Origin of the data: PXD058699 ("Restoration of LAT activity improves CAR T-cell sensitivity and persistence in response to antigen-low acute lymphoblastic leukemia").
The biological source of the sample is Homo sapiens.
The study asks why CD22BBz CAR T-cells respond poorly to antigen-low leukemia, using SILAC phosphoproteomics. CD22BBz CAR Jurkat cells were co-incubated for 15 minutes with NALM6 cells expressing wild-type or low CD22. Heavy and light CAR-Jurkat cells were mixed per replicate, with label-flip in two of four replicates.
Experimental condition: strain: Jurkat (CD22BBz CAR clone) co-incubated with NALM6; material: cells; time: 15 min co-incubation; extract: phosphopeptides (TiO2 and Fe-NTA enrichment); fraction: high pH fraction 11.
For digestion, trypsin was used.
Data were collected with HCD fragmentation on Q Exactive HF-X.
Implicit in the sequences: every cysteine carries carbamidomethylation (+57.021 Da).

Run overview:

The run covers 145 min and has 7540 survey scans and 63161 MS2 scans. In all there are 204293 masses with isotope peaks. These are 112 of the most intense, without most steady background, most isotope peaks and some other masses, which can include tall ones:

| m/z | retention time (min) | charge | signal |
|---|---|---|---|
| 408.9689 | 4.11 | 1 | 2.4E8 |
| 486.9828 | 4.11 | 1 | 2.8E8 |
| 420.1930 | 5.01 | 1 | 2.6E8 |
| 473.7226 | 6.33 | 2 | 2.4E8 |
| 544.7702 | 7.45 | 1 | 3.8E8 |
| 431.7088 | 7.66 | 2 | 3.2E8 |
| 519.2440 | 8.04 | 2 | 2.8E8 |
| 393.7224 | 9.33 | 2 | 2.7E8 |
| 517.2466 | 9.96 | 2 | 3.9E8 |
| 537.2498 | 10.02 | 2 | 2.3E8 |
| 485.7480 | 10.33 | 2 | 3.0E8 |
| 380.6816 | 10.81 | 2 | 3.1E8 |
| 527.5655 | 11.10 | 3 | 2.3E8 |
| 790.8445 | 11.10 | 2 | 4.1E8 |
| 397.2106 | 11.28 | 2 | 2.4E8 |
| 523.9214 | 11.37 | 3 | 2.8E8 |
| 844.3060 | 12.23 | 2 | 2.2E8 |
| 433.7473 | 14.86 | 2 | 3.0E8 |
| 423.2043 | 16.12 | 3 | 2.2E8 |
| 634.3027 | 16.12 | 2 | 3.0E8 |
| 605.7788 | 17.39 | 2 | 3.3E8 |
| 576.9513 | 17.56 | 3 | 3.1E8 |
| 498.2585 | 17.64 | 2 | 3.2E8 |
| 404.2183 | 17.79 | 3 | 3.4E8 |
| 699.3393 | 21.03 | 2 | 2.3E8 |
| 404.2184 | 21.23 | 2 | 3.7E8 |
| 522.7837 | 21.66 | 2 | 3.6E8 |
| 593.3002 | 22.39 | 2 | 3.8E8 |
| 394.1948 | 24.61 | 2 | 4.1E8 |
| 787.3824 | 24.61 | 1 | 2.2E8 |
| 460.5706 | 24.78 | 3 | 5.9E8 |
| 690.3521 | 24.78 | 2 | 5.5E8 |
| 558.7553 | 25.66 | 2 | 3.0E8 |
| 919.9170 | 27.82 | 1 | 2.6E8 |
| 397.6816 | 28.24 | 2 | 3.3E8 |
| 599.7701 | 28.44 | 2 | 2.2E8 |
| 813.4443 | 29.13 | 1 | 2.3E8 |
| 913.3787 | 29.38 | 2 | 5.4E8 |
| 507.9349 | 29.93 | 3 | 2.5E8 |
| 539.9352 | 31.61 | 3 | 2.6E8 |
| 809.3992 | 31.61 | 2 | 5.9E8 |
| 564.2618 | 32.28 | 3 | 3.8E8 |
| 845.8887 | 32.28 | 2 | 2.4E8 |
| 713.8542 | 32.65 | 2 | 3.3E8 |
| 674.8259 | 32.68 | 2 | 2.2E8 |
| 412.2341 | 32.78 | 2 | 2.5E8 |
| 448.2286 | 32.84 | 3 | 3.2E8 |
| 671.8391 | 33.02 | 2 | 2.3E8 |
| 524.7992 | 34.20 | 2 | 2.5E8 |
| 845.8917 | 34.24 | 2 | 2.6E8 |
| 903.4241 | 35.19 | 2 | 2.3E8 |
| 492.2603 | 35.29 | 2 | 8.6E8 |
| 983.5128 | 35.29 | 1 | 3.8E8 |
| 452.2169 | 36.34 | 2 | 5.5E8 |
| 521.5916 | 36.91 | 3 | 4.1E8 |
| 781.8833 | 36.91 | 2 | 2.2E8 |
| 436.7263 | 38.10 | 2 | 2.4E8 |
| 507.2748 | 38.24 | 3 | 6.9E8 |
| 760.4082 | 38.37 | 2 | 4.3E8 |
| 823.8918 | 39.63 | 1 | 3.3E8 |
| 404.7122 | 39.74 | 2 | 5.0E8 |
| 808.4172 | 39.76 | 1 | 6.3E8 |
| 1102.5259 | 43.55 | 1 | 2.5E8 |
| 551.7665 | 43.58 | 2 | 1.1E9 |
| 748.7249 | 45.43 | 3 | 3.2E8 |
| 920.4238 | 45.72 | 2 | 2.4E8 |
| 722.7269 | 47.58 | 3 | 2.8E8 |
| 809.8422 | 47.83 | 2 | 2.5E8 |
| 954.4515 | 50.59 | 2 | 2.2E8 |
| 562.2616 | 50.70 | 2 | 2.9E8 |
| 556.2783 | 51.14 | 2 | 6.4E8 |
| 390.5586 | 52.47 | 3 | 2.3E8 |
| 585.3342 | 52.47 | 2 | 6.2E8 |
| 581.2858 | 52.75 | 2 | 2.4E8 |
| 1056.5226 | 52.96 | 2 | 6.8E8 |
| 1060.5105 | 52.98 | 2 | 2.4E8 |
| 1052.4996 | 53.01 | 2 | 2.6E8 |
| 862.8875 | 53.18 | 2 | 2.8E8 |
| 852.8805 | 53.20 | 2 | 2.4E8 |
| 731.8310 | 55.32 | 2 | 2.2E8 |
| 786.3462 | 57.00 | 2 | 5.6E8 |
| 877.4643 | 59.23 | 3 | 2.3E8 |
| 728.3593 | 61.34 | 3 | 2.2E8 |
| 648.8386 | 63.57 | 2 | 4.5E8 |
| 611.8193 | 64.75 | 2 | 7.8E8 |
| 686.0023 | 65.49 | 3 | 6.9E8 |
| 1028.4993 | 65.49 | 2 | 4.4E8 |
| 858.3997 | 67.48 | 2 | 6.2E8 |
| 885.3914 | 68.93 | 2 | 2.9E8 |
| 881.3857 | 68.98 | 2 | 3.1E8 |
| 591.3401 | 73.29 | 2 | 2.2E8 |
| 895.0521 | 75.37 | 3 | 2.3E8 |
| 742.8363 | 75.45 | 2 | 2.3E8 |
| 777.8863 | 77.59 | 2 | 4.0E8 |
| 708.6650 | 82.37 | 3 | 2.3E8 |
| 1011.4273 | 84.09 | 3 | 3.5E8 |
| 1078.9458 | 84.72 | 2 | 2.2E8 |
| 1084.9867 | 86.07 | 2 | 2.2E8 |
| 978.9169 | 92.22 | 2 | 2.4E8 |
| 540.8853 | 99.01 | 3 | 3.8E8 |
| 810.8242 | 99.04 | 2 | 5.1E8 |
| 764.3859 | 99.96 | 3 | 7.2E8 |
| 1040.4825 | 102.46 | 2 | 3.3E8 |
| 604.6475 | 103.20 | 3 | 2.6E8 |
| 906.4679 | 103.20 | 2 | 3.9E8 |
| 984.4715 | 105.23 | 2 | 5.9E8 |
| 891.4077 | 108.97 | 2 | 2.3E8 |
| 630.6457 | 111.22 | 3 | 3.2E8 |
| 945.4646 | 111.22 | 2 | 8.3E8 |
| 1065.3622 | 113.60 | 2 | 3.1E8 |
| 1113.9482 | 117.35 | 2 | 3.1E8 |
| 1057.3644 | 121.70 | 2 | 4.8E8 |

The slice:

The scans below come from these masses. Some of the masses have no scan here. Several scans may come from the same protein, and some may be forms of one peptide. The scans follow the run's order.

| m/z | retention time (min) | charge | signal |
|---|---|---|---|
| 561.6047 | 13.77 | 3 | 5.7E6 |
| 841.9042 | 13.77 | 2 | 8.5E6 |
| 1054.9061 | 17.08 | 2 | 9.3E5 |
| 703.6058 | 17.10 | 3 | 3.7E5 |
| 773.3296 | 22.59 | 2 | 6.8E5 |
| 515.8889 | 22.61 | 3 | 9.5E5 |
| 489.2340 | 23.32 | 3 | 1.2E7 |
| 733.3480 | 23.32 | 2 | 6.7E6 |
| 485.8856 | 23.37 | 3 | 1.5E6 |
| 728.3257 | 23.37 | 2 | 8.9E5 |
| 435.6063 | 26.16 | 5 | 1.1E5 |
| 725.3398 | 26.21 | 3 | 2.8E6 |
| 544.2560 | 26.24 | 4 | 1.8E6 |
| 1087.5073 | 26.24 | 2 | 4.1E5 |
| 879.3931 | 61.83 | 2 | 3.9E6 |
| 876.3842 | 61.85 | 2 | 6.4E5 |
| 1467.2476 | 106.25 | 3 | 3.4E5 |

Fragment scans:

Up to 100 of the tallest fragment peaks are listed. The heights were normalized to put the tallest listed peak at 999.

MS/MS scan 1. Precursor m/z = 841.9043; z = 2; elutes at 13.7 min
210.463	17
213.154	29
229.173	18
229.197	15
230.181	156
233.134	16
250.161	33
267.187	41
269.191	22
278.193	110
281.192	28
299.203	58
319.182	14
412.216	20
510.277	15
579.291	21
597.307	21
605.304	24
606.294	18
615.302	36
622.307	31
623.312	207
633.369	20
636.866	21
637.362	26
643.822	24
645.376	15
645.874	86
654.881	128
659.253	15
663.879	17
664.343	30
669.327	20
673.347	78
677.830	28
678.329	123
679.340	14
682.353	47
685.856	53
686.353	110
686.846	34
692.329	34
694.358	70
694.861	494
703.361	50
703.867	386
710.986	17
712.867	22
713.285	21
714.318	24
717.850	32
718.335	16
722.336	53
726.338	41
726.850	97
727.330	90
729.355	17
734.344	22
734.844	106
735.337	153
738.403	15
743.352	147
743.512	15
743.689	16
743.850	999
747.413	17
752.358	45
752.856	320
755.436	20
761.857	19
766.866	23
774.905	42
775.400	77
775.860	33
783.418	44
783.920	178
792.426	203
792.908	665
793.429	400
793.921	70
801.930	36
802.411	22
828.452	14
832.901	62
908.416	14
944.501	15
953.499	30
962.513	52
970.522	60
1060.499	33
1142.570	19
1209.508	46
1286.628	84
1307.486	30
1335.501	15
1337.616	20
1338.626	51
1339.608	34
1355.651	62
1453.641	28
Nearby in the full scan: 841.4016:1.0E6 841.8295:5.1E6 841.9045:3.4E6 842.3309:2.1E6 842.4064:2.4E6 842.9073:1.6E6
Ranking:
1) K(+4)PS(ph)GSGDQSK(+4)PNCTK(+4), probability 0.99
Source protein: DnaJ homolog subfamily B member 14 (DNAJB14, Q8TBM8)
Explained peaks:
213.15,b2-NH3
230.18,b2
299.20,b3-H3PO4
412.22,y3
605.30,y5-H2O
606.29,y5-NH3
615.30,y11++
623.31,y5
643.82,y12++
678.33,y13-H3PO4++
713.29,b7
717.85,b14-H3PO4++
726.85,y14-H3PO4++
738.40,y6-NH3
743.35,b8-H3PO4
755.44,y6
792.91,p-H3PO4++
832.90,p-H2O++
953.50,y8-NH3
962.51,b10-H3PO4
970.52,y8
1060.50,b10
1142.57,y10
1286.63,y12
1355.65,y13-H3PO4
1453.64,y13

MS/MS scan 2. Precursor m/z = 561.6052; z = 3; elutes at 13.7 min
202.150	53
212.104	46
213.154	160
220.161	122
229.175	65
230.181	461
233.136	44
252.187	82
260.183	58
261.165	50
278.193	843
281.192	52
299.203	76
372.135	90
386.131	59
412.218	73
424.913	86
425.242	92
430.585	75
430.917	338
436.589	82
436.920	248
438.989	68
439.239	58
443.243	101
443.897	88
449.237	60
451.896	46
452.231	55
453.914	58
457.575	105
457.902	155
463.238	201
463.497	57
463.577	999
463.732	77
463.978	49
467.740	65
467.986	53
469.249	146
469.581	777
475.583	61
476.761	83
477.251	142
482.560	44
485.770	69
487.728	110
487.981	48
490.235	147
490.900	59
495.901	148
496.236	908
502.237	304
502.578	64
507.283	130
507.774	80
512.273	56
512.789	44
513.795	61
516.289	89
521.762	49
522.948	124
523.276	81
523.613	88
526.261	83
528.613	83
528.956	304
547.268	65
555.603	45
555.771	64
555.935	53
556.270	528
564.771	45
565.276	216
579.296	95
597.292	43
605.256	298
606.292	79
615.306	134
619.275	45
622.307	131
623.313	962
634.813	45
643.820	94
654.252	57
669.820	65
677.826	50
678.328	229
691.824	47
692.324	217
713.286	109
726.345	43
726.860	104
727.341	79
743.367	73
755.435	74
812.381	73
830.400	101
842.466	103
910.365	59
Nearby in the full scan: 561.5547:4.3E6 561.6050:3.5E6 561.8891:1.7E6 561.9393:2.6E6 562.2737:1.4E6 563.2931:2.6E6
The same neutral mass as scan 1, at another charge and at about the same time. Recurring here: that scan's b2, b7, y3, y5, y6, y11++ and y12++.
Ranking:
1) K(+4)PS(ph)GSGDQSK(+4)PNCTK(+4), probability 0.60
2) K(+4)PSGS(ph)GDQSK(+4)PNCTK(+4), probability 0.40
Source protein: DnaJ homolog subfamily B member 14 (DNAJB14, Q8TBM8)
Explained peaks for the first candidate:
213.15,b2-NH3
230.18,b2
252.19,y2
299.20,b3-H3PO4
372.14,internal PNC
412.22,y3
476.76,y8-H2O++
477.25,y8-NH3++
485.77,y8++
526.26,y4
555.60,p-H2O+++
555.94,p-NH3+++
606.29,y5-NH3
615.31,y11++
623.31,y5
634.81,y12-H2O++
643.82,y12++
678.33,y13-H3PO4++
713.29,b7
726.86,y14-H3PO4++
743.37,b8-H3PO4
755.44,y6
830.40,b9-H3PO4
842.47,y7
910.37,b9-H2O

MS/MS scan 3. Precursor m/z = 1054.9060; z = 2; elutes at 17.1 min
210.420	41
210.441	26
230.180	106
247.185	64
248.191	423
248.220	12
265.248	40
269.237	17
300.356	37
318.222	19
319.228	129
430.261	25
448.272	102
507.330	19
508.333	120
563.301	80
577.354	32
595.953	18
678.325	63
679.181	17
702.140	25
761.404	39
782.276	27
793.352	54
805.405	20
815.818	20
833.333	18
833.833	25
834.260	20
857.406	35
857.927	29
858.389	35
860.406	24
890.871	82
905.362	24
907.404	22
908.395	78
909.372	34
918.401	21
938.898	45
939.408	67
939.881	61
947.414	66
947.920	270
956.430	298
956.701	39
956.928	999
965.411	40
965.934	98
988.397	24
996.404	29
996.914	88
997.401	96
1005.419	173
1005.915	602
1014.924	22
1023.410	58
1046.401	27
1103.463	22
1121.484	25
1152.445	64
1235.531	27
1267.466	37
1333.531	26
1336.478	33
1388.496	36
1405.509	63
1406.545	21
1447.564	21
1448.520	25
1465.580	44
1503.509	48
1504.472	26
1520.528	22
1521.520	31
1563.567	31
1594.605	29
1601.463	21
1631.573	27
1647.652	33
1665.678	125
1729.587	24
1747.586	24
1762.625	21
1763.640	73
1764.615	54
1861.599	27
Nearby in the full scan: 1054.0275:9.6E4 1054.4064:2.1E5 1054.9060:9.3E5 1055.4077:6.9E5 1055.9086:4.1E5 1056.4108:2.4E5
Ranking:
1) K(+4)K(+4)QDS(ph)S(ph)DEDDDDDEAPK(+4), probability 0.99
Source protein: Chromodomain-helicase-DNA-binding protein 2 (CHD2, O14647)
Explained peaks:
230.18,y2-H2O
248.19,y2
248.22,b2-NH3
265.25,b2
319.23,y3
430.26,y4-H2O
448.27,y4
508.33,b4
563.30,y5
577.35,b5-H3PO4
678.33,y6
782.28,b13-H3PO4++
793.35,y7
908.40,y8
1005.92,p-H3PO4++
1023.41,y9
1046.40,p-NH3++
1103.46,b9-H3PO4
1152.45,y10
1267.47,y11
1336.48,y12-H3PO4
1448.52,b12-H3PO4
1503.51,y13-H3PO4
1563.57,b13-H3PO4
1601.46,y13
1763.64,b15-H3PO4
1861.60,b15

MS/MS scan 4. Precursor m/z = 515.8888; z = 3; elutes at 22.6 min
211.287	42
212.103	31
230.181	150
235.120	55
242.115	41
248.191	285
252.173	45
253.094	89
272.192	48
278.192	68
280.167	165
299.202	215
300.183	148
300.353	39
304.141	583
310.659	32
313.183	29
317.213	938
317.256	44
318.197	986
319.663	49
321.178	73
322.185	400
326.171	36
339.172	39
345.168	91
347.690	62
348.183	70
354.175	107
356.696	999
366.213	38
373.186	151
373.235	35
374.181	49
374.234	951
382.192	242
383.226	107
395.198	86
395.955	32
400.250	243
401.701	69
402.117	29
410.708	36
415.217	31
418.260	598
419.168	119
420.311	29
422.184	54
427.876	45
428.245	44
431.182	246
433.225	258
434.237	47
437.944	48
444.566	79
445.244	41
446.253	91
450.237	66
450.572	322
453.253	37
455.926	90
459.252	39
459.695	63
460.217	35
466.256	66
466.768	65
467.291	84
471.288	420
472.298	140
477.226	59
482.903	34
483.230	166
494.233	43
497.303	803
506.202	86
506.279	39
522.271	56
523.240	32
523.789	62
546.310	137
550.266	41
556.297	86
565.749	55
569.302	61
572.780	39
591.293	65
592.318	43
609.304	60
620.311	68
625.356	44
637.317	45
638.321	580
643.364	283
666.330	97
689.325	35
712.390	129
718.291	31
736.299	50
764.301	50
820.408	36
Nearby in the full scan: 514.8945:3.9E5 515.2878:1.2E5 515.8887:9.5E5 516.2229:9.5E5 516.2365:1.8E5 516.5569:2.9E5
Ranking:
1) S(ph)PHDSK(+4)S(ph)PLDHR(+6), probability 0.99
Source protein: Chromodomain-helicase-DNA-binding protein 2 (CHD2, O14647)
Explained peaks:
304.14,b3-H3PO4
313.18,y5-H2O++
318.20,y2
319.66,b6-H3PO4++
322.19,y5++
326.17,internal PLD
356.70,y6-H3PO4++
402.12,b3
415.22,y3-H2O
419.17,b4-H3PO4
433.23,y3
483.23,p-H3PO4+++
506.20,b5-H3PO4
523.79,y9-H3PO4++
546.31,y4
565.75,b10-H3PO4++
569.30,internal PHDSK(+4)
572.78,y9++
592.32,y10-H3PO4++
625.36,y5-H2O
638.32,b6-H3PO4
643.36,y5
712.39,y6-H3PO4
718.29,b6-H2O
736.30,b6

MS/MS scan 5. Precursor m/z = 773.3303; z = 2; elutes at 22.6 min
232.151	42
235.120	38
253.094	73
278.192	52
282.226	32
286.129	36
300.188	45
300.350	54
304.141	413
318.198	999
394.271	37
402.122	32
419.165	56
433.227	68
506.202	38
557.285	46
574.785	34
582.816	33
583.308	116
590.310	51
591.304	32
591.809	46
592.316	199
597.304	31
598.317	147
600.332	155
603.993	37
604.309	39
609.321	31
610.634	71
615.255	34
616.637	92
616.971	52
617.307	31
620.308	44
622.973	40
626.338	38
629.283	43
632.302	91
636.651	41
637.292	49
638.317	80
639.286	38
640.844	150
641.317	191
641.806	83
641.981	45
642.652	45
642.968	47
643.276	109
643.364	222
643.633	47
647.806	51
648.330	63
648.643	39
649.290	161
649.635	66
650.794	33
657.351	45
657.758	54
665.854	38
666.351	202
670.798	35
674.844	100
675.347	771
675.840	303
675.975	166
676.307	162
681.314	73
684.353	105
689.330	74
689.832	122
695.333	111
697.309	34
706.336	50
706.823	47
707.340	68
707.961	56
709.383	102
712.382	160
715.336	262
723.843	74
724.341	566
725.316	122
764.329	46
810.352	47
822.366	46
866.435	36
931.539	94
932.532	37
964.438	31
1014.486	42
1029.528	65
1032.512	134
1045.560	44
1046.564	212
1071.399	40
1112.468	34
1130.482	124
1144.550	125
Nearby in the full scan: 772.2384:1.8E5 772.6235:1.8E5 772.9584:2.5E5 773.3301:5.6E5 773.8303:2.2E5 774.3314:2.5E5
The same neutral mass as scan 4, at another charge and at about the same time. Recurring here: that scan's b3, y2, y3 and y5.
Ranking:
1) S(ph)PHDSK(+4)S(ph)PLDHR(+6), probability 0.99
Source protein: Chromodomain-helicase-DNA-binding protein 2 (CHD2, O14647)
Explained peaks:
300.19,y2-H2O
304.14,b3-H3PO4
318.20,y2
402.12,b3
419.17,b4-H3PO4
433.23,y3
506.20,b5-H3PO4
592.32,y10-H3PO4++
626.34,y5-NH3
632.30,y10-H2O++
638.32,b6-H3PO4
640.84,y11-H3PO4++
643.36,y5
681.31,y11-NH3++
689.83,y11++
712.38,y6-H3PO4
724.34,p-H3PO4++
764.33,p-H2O++
810.35,y6
931.54,y8-H3PO4
1029.53,y8
1046.56,y9-H3PO4
1130.48,b10-H3PO4
1144.55,y9

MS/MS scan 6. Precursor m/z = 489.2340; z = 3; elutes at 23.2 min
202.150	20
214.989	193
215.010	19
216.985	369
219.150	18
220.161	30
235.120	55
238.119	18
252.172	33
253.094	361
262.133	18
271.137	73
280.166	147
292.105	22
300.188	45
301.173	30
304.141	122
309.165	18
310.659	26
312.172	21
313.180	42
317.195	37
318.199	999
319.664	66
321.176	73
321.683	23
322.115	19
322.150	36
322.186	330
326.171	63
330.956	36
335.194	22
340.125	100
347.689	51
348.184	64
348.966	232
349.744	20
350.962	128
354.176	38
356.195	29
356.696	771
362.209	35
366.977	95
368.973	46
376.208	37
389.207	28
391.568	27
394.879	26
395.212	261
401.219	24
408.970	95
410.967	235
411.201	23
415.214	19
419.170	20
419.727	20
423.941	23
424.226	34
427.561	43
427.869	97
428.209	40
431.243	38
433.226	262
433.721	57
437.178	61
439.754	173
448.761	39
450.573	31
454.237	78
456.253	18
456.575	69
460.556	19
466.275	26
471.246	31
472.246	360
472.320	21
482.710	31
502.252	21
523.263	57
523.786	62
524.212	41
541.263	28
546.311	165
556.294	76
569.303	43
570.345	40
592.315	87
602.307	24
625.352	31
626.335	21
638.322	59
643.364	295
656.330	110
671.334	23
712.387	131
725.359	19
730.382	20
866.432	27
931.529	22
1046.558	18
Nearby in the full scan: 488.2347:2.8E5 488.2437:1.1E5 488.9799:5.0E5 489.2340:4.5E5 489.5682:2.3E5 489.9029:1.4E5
Against scan 4, the neutral mass is about 79.96 Da lighter. Recurring here: that scan's y2, y3, y4, y5 and y5++. Shifted by that mass: scan 4's b3 to 322.15, b6 to 656.33.
Ranking:
1) SPHDSK(+4)S(ph)PLDHR(+6), probability 0.99
Source protein: Chromodomain-helicase-DNA-binding protein 2 (CHD2, O14647)
Explained peaks:
202.15,internal SK(+4)-H2O
220.16,internal SK(+4)
235.12,internal PH
253.09,internal HD
300.19,y2-H2O
301.17,y2-NH3
304.14,b3-H2O
313.18,y5-H2O++
318.20,y2
319.66,b6-H2O++
322.12,internal HDS-H2O
322.15,b3
322.19,y5++
326.17,internal PLD
340.13,internal HDS
356.70,y6-H3PO4++
415.21,y3-H2O
419.17,b4-H2O
427.87,y10+++
433.23,y3
437.18,b4
456.58,p-H3PO4+++
466.28,y8-H3PO4++
472.25,internal HDSK(+4)
523.79,y9-H3PO4++
524.21,b5
546.31,y4
569.30,internal PHDSK(+4)
592.32,y10-H3PO4++
625.35,y5-H2O
626.34,y5-NH3
638.32,b6-H2O
643.36,y5
656.33,b6
712.39,y6-H3PO4
725.36,b7-H3PO4
931.53,y8-H3PO4
1046.56,y9-H3PO4

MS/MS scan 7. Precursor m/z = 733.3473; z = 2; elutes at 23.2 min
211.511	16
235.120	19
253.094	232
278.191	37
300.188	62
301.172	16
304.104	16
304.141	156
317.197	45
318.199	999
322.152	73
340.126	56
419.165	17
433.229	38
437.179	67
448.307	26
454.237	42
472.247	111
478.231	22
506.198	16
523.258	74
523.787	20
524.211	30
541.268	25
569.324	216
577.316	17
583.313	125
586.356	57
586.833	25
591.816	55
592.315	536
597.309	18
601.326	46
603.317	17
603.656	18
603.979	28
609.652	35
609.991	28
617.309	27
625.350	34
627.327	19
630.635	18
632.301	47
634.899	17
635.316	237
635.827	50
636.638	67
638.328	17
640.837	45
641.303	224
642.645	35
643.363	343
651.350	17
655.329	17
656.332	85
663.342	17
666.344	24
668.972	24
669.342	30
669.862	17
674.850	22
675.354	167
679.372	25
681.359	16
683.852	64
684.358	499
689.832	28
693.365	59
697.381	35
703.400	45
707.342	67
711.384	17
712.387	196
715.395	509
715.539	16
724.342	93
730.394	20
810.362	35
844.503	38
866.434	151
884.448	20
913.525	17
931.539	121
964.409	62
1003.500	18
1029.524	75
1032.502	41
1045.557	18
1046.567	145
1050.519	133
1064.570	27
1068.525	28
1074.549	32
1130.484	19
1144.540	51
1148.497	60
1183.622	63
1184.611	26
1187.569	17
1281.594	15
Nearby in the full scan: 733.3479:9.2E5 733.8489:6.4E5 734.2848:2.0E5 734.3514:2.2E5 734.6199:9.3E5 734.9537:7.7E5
Same neutral mass as scan 6, at another charge and at about the same time. The peaks in common include that scan's b3, b4, b5, b6, y2, y3 and y5.
Ranking:
1) SPHDSK(+4)S(ph)PLDHR(+6), probability 0.99
Source protein: Chromodomain-helicase-DNA-binding protein 2 (CHD2, O14647)
Explained peaks:
235.12,internal PH
253.09,internal HD
300.19,y2-H2O
301.17,y2-NH3
304.14,b3-H2O
318.20,y2
322.15,b3
340.13,internal HDS
419.17,b4-H2O
433.23,y3
437.18,b4
472.25,internal HDSK(+4)
506.20,b5-H2O
523.79,y9-H3PO4++
524.21,b5
592.32,y10-H3PO4++
625.35,y5-H2O
632.30,y10-H2O++
640.84,y11-H3PO4++
641.30,y10++
643.36,y5
656.33,b6
684.36,p-H3PO4++
689.83,y11++
712.39,y6-H3PO4
724.34,p-H2O++
810.36,y6
844.50,y7-H3PO4
931.54,y8-H3PO4
1029.52,y8
1046.57,y9-H3PO4
1050.52,b10-H3PO4
1130.48,b10-H2O
1144.54,y9
1148.50,b10
1183.62,y10-H3PO4
1187.57,b11-H3PO4
1281.59,y10

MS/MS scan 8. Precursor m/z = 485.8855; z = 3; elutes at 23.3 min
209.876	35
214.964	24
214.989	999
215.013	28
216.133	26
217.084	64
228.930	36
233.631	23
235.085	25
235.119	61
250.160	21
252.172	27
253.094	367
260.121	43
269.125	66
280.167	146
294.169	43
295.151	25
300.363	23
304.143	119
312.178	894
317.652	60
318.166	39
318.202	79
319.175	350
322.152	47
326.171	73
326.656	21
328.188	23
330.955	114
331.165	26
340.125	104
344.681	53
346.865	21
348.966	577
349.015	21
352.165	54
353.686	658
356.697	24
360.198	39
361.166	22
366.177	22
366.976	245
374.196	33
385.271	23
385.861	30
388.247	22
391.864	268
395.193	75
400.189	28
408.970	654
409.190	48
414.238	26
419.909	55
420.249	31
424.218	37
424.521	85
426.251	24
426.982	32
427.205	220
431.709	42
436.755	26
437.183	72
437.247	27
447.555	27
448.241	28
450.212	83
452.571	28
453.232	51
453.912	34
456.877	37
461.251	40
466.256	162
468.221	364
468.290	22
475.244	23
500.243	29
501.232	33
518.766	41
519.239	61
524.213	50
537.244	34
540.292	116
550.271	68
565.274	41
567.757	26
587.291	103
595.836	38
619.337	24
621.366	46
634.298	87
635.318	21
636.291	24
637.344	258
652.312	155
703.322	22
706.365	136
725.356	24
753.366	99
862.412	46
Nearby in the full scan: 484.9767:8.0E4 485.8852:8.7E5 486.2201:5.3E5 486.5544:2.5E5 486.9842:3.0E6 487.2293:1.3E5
Compared with scan 7, this peptide measures about 10.05 Da lighter. Recurring here: scan 7's b3, b4 and b5. Moved by the same mass, divided by the ion's charge: that scan's y10++ to 636.29.
Ranking:
1) SPHDSKS(ph)PLDHR, probability 0.99
Source protein: Chromodomain-helicase-DNA-binding protein 2 (CHD2, O14647)
Explained peaks:
294.17,y2-H2O
295.15,y2-NH3
304.14,b3-H2O
312.18,y2
317.65,b6-H2O++
319.18,y5++
322.15,b3
326.17,internal PLD
326.66,b6++
331.17,internal DSK
340.13,internal HDS
353.69,y6-H3PO4++
361.17,b7-H3PO4++
366.18,internal LDH
409.19,y3-H2O
424.52,y10+++
427.21,y3
437.18,b4
453.23,p-H3PO4+++
456.88,y11+++
461.25,y8-H3PO4++
468.22,internal HDSK
501.23,y8-H2O++
518.77,y9-H3PO4++
524.21,b5
540.29,y4
565.27,internal PHDSK
567.76,y9++
587.29,y10-H3PO4++
619.34,y5-H2O
634.30,b6-H2O
636.29,y10++
637.34,y5
652.31,b6
706.37,y6-H3PO4

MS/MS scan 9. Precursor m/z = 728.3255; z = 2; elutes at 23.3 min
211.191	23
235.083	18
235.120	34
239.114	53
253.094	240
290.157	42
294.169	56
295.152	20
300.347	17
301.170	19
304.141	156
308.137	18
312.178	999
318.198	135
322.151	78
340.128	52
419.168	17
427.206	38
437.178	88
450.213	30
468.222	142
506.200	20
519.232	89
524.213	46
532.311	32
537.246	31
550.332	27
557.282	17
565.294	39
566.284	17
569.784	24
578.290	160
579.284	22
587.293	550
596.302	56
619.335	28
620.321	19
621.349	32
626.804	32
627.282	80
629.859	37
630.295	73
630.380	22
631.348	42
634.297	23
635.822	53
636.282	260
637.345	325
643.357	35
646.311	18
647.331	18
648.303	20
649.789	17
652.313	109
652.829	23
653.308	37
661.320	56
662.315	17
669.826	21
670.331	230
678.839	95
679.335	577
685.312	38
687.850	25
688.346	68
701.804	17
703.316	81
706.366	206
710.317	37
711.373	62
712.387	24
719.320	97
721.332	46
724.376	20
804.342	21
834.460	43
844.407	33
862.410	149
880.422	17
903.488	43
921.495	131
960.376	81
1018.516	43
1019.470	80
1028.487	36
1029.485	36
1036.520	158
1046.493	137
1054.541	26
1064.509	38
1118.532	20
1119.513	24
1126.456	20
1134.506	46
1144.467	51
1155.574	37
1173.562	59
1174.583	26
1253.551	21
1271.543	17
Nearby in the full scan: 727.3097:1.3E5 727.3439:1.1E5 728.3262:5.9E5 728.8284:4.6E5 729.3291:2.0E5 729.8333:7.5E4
The same neutral mass as scan 8, at another charge and at about the same time. The peaks in common include scan 8's b3, b4, b5, b6, y2, y3, y5 and y10++.
Ranking:
1) SPHDSKS(ph)PLDHR, probability 0.99
Source protein: Chromodomain-helicase-DNA-binding protein 2 (CHD2, O14647)
Explained peaks:
235.12,internal PH
253.09,internal HD
294.17,y2-H2O
295.15,y2-NH3
304.14,b3-H2O
312.18,y2
322.15,b3
340.13,internal HDS
419.17,b4-H2O
427.21,y3
437.18,b4
468.22,internal HDSK
506.20,b5-H2O
524.21,b5
587.29,y10-H3PO4++
619.34,y5-H2O
620.32,y5-NH3
627.28,y10-H2O++
634.30,b6-H2O
635.82,y11-H3PO4++
636.28,y10++
637.35,y5
652.31,b6
679.34,p-H3PO4++
706.37,y6-H3PO4
719.32,p-H2O++
721.33,b7-H3PO4
804.34,y6
834.46,y7-H3PO4
921.50,y8-H3PO4
1019.47,y8
1036.52,y9-H3PO4
1046.49,b10-H3PO4
1126.46,b10-H2O
1134.51,y9
1144.47,b10
1173.56,y10-H3PO4
1253.55,y10-H2O
1271.54,y10

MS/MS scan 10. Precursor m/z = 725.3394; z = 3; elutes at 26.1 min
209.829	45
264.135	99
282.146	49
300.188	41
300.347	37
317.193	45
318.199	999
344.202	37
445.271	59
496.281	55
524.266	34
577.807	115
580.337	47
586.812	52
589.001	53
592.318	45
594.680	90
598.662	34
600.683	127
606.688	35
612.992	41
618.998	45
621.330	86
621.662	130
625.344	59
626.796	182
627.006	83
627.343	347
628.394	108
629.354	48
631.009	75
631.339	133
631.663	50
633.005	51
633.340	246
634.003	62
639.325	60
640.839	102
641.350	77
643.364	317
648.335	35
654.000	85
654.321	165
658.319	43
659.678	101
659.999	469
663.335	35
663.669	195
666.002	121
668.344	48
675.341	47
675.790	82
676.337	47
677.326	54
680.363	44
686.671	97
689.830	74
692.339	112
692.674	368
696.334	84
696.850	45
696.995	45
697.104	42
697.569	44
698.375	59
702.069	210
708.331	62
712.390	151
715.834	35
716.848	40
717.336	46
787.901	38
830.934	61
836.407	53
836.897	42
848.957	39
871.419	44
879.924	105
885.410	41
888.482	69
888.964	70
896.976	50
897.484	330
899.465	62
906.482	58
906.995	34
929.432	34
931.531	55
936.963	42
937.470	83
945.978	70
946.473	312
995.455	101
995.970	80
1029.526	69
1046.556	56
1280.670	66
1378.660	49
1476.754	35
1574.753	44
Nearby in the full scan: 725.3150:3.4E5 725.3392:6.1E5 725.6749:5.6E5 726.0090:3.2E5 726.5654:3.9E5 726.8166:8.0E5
Against scan 5, the neutral mass is about 628.35 Da heavier. Shared peaks include scan 5's y2, y5, y8 and y11++.
Ranking:
1) SPPSQK(+4)S(ph)PHDSK(+4)S(ph)PLDHR(+6), probability 0.90
2) SPPS(ph)QK(+4)SPHDSK(+4)S(ph)PLDHR(+6), probability 0.05
Source protein: Chromodomain-helicase-DNA-binding protein 2 (CHD2, O14647)
Explained peaks for the first candidate:
264.14,b3-H2O
282.15,b3
300.19,y2-H2O
318.20,y2
445.27,internal PSQK(+4)
524.27,b10-H3PO4++
592.32,y10-H3PO4++
625.34,y5-H2O
629.35,b6
640.84,y11-H3PO4++
643.36,y5
689.83,y11++
692.67,p-H3PO4+++
698.38,b7-H3PO4
712.39,y6-H3PO4
717.34,b13-H3PO4++
879.92,b16-H3PO4++
931.53,y8-H3PO4
946.47,y16-H3PO4++
995.46,y16++
1029.53,y8
1046.56,y9-H3PO4
1280.67,y11-H3PO4
1378.66,y11

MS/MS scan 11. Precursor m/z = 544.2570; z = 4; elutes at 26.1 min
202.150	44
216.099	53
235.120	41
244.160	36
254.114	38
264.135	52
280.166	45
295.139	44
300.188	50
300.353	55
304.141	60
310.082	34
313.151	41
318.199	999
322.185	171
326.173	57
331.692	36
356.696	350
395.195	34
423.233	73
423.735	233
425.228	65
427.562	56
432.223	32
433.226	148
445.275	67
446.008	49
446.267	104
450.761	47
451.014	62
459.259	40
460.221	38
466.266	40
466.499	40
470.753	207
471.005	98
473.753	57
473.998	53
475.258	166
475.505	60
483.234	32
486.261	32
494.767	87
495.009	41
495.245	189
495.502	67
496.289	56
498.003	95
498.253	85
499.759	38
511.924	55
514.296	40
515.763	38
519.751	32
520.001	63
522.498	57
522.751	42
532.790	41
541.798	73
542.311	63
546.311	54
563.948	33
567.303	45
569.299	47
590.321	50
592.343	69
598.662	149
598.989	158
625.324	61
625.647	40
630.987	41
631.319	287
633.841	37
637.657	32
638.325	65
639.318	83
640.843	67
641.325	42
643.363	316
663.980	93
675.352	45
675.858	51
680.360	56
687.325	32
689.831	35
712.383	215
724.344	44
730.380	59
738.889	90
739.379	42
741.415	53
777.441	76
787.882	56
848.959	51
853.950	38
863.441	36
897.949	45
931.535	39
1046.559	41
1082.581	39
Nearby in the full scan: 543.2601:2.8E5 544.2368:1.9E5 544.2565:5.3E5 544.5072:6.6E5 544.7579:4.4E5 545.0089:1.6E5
Same neutral mass as scan 10, at another charge and at about the same time. Shared peaks include that scan's y2, y5 and y11++.
Ranking:
1) SPPSQK(+4)S(ph)PHDSK(+4)S(ph)PLDHR(+6), probability 0.90
2) S(ph)PPSQK(+4)SPHDSK(+4)S(ph)PLDHR(+6), probability 0.05
Source protein: Chromodomain-helicase-DNA-binding protein 2 (CHD2, O14647)
Explained peaks for the first candidate:
264.14,b3-H2O
295.14,internal PSQ-H2O
300.19,y2-H2O
313.15,internal PSQ
318.20,y2
322.19,y5++
326.17,internal PLD
356.70,y6-H3PO4++
433.23,y3
445.28,internal PSQK(+4)
460.22,y11+++
522.50,y17++++
522.75,y17++++ isotope
546.31,y4
569.30,internal PHDSK(+4)
633.84,b12-H3PO4++
640.84,y11-H3PO4++
643.36,y5
663.98,y16+++
689.83,y11++
712.38,y6-H3PO4
724.34,y12-H3PO4++
897.95,y15-H3PO4++
931.54,y8-H3PO4
1046.56,y9-H3PO4

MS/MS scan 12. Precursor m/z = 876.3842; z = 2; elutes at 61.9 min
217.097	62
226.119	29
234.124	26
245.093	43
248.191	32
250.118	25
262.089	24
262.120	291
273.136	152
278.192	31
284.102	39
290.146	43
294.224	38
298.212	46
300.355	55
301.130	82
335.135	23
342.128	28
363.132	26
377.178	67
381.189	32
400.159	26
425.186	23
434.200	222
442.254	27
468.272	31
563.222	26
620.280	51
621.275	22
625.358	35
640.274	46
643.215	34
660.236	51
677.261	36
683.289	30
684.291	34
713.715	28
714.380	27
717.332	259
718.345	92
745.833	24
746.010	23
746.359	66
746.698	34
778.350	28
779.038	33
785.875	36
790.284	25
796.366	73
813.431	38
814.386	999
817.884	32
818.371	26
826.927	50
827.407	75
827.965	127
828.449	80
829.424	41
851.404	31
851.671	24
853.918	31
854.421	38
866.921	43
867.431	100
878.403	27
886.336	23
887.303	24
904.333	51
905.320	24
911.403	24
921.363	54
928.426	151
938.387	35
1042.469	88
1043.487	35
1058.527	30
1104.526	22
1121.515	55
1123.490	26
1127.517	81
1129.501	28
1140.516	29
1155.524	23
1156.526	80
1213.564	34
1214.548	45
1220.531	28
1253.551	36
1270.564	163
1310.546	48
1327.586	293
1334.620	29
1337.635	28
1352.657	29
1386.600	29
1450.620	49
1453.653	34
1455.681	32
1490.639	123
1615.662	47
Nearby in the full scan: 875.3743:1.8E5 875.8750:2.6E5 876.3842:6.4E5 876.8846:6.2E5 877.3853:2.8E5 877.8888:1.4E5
Ranking:
1) FNYGGGNNNPPWGSDR, probability 0.99
Source protein: Chromodomain-helicase-DNA-binding protein 2 (CHD2, O14647)
Explained peaks:
234.12,a2
245.09,b2-NH3
262.12,b2
290.15,y2
335.14,internal NYG
377.18,y3
400.16,internal GNNN
425.19,b3
434.20,y4
620.28,y5
640.27,internal PPWGSD
717.33,y6
745.83,y14++
796.37,y7-H2O
814.39,y7
911.40,y8-NH3
921.36,b9-NH3
928.43,y8
938.39,b9
1042.47,y9
1156.53,y10
1253.55,y12-NH3
1270.56,y12
1310.55,y13-NH3
1327.59,y13
1490.64,y14

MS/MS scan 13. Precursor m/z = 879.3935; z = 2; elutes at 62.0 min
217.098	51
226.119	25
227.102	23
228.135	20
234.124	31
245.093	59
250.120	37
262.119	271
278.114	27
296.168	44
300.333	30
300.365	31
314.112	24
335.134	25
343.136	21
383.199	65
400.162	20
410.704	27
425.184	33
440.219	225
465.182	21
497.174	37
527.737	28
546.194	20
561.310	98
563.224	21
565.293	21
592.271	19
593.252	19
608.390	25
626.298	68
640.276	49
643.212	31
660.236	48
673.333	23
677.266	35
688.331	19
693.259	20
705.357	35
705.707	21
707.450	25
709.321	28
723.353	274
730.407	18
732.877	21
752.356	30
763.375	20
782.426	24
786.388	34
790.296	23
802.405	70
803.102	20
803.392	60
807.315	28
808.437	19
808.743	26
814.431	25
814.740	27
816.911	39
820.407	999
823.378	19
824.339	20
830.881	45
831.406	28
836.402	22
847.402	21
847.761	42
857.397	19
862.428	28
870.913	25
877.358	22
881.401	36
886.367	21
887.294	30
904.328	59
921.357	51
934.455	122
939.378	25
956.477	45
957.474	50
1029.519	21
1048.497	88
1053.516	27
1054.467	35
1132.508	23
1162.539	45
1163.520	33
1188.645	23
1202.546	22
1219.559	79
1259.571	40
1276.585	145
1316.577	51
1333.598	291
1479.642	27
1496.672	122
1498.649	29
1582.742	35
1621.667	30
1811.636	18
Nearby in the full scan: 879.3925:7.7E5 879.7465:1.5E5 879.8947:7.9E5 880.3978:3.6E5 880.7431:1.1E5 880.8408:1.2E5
Against scan 12, the neutral mass is about 6.02 Da heavier. Recurring here: that scan's b2 and b3. Moved by the same mass: scan 12's y2 to 296.17, y3 to 383.20, y4 to 440.22, y5 to 626.30, y6 to 723.35.
Ranking:
1) FNYGGGNNNPPWGSDR(+6), probability 0.99
Source protein: Chromodomain-helicase-DNA-binding protein 2 (CHD2, O14647)
Explained peaks:
234.12,a2
245.09,b2-NH3
250.12,internal NY-CO
262.12,b2
278.11,internal NY
296.17,y2
335.13,internal NYG
343.14,internal NNN
383.20,y3
400.16,internal GNNN
425.18,b3
440.22,y4
465.18,b4-NH3
626.30,y5
640.28,internal PPWGSD
693.26,b7-NH3
723.35,y6
802.41,y7-H2O
803.39,y7-NH3
807.32,b8-NH3
820.41,y7
824.34,b8
921.36,b9-NH3
934.46,y8
1048.50,y9
1162.54,y10
1202.55,y11-NH3
1219.56,y11
1259.57,y12-NH3
1276.59,y12
1316.58,y13-NH3
1333.60,y13
1479.64,y14-NH3
1496.67,y14

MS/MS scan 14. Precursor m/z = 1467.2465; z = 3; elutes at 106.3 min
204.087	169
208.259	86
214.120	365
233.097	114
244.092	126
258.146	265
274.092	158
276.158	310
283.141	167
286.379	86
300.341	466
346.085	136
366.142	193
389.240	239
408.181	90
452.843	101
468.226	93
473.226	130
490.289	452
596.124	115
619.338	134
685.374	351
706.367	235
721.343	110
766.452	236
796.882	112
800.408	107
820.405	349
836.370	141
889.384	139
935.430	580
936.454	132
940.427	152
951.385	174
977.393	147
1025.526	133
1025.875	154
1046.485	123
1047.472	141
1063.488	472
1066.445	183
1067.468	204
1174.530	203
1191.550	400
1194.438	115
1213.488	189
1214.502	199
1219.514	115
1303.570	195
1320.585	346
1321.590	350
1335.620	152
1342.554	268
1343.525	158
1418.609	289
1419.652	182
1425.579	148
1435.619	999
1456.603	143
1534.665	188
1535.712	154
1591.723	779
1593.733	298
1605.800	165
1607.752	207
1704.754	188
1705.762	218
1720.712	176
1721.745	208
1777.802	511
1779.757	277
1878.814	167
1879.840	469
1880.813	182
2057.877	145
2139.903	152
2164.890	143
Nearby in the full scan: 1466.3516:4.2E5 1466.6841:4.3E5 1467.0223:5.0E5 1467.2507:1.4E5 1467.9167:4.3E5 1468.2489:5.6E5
Ranking:
1) NVSYKEDDDFET(ph)DS(ph)DDLIEMTGEGVDEQQDNSETIEK, probability 0.98
Source protein: Chromodomain-helicase-DNA-binding protein 2 (CHD2, O14647)
Explained peaks:
214.12,b2
233.10,internal MT
244.09,internal QD
258.15,y2-H2O
276.16,y2
283.14,b3-H2O
389.24,y3
468.23,y8++
473.23,internal ETIE
490.29,y4
619.34,y5
706.37,y6
721.34,b6
820.41,y7
836.37,b7
889.38,y16++
935.43,y8
1025.88,b17-H3PO4++
1063.49,y9
1066.45,b9
1174.53,y10-NH3
1191.55,y10
1213.49,b10
1214.50,b10 isotope
1303.57,y11-NH3
1320.59,y11
1321.59,y11 isotope
1342.55,b11
1418.61,y12-NH3
1425.58,b12-H3PO4
1435.62,y12
1534.67,y13
1591.72,y14
1777.80,y16
1878.81,y17

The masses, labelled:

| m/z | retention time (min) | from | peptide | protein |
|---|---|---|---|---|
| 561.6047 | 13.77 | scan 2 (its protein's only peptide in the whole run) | K(+4)PS(ph)GSGDQSK(+4)PNCTK(+4) (site uncertain) | DNAJB14 (rests on one peptide) |
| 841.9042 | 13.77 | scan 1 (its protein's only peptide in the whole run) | K(+4)PS(ph)GSGDQSK(+4)PNCTK(+4) | DNAJB14 (rests on one peptide) |
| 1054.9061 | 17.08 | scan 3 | K(+4)K(+4)QDS(ph)S(ph)DEDDDDDEAPK(+4) | CHD2 |
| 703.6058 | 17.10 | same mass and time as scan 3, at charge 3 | K(+4)K(+4)QDS(ph)S(ph)DEDDDDDEAPK(+4) | CHD2 |
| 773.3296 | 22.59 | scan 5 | S(ph)PHDSK(+4)S(ph)PLDHR(+6) | CHD2 |
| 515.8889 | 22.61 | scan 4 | S(ph)PHDSK(+4)S(ph)PLDHR(+6) | CHD2 |
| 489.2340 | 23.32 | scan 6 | SPHDSK(+4)S(ph)PLDHR(+6) | CHD2 |
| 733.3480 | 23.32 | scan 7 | SPHDSK(+4)S(ph)PLDHR(+6) | CHD2 |
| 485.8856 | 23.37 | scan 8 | SPHDSKS(ph)PLDHR | CHD2 |
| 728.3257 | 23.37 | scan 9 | SPHDSKS(ph)PLDHR | CHD2 |
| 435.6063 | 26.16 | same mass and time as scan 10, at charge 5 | SPPSQK(+4)S(ph)PHDSK(+4)S(ph)PLDHR(+6) (site uncertain) | CHD2 |
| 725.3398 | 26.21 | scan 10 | SPPSQK(+4)S(ph)PHDSK(+4)S(ph)PLDHR(+6) (site uncertain) | CHD2 |
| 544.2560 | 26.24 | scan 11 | SPPSQK(+4)S(ph)PHDSK(+4)S(ph)PLDHR(+6) (site uncertain) | CHD2 |
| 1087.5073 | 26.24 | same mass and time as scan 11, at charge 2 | SPPSQK(+4)S(ph)PHDSK(+4)S(ph)PLDHR(+6) (site uncertain) | CHD2 |
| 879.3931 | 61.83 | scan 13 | FNYGGGNNNPPWGSDR(+6) | CHD2 |
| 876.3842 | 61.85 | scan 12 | FNYGGGNNNPPWGSDR | CHD2 |
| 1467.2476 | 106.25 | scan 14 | NVSYKEDDDFET(ph)DS(ph)DDLIEMTGEGVDEQQDNSETIEK | CHD2 |

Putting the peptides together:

- Scans 3, 4, 5, 6, 7, 8, 9, 10, 11, 12, 13 and 14: 5 peptides of Chromodomain-helicase-DNA-binding protein 2 (CHD2, O14647). These scans cover residues 203-219, 229-265, 1646-1661 and 1789-1806 of its 1828 residues.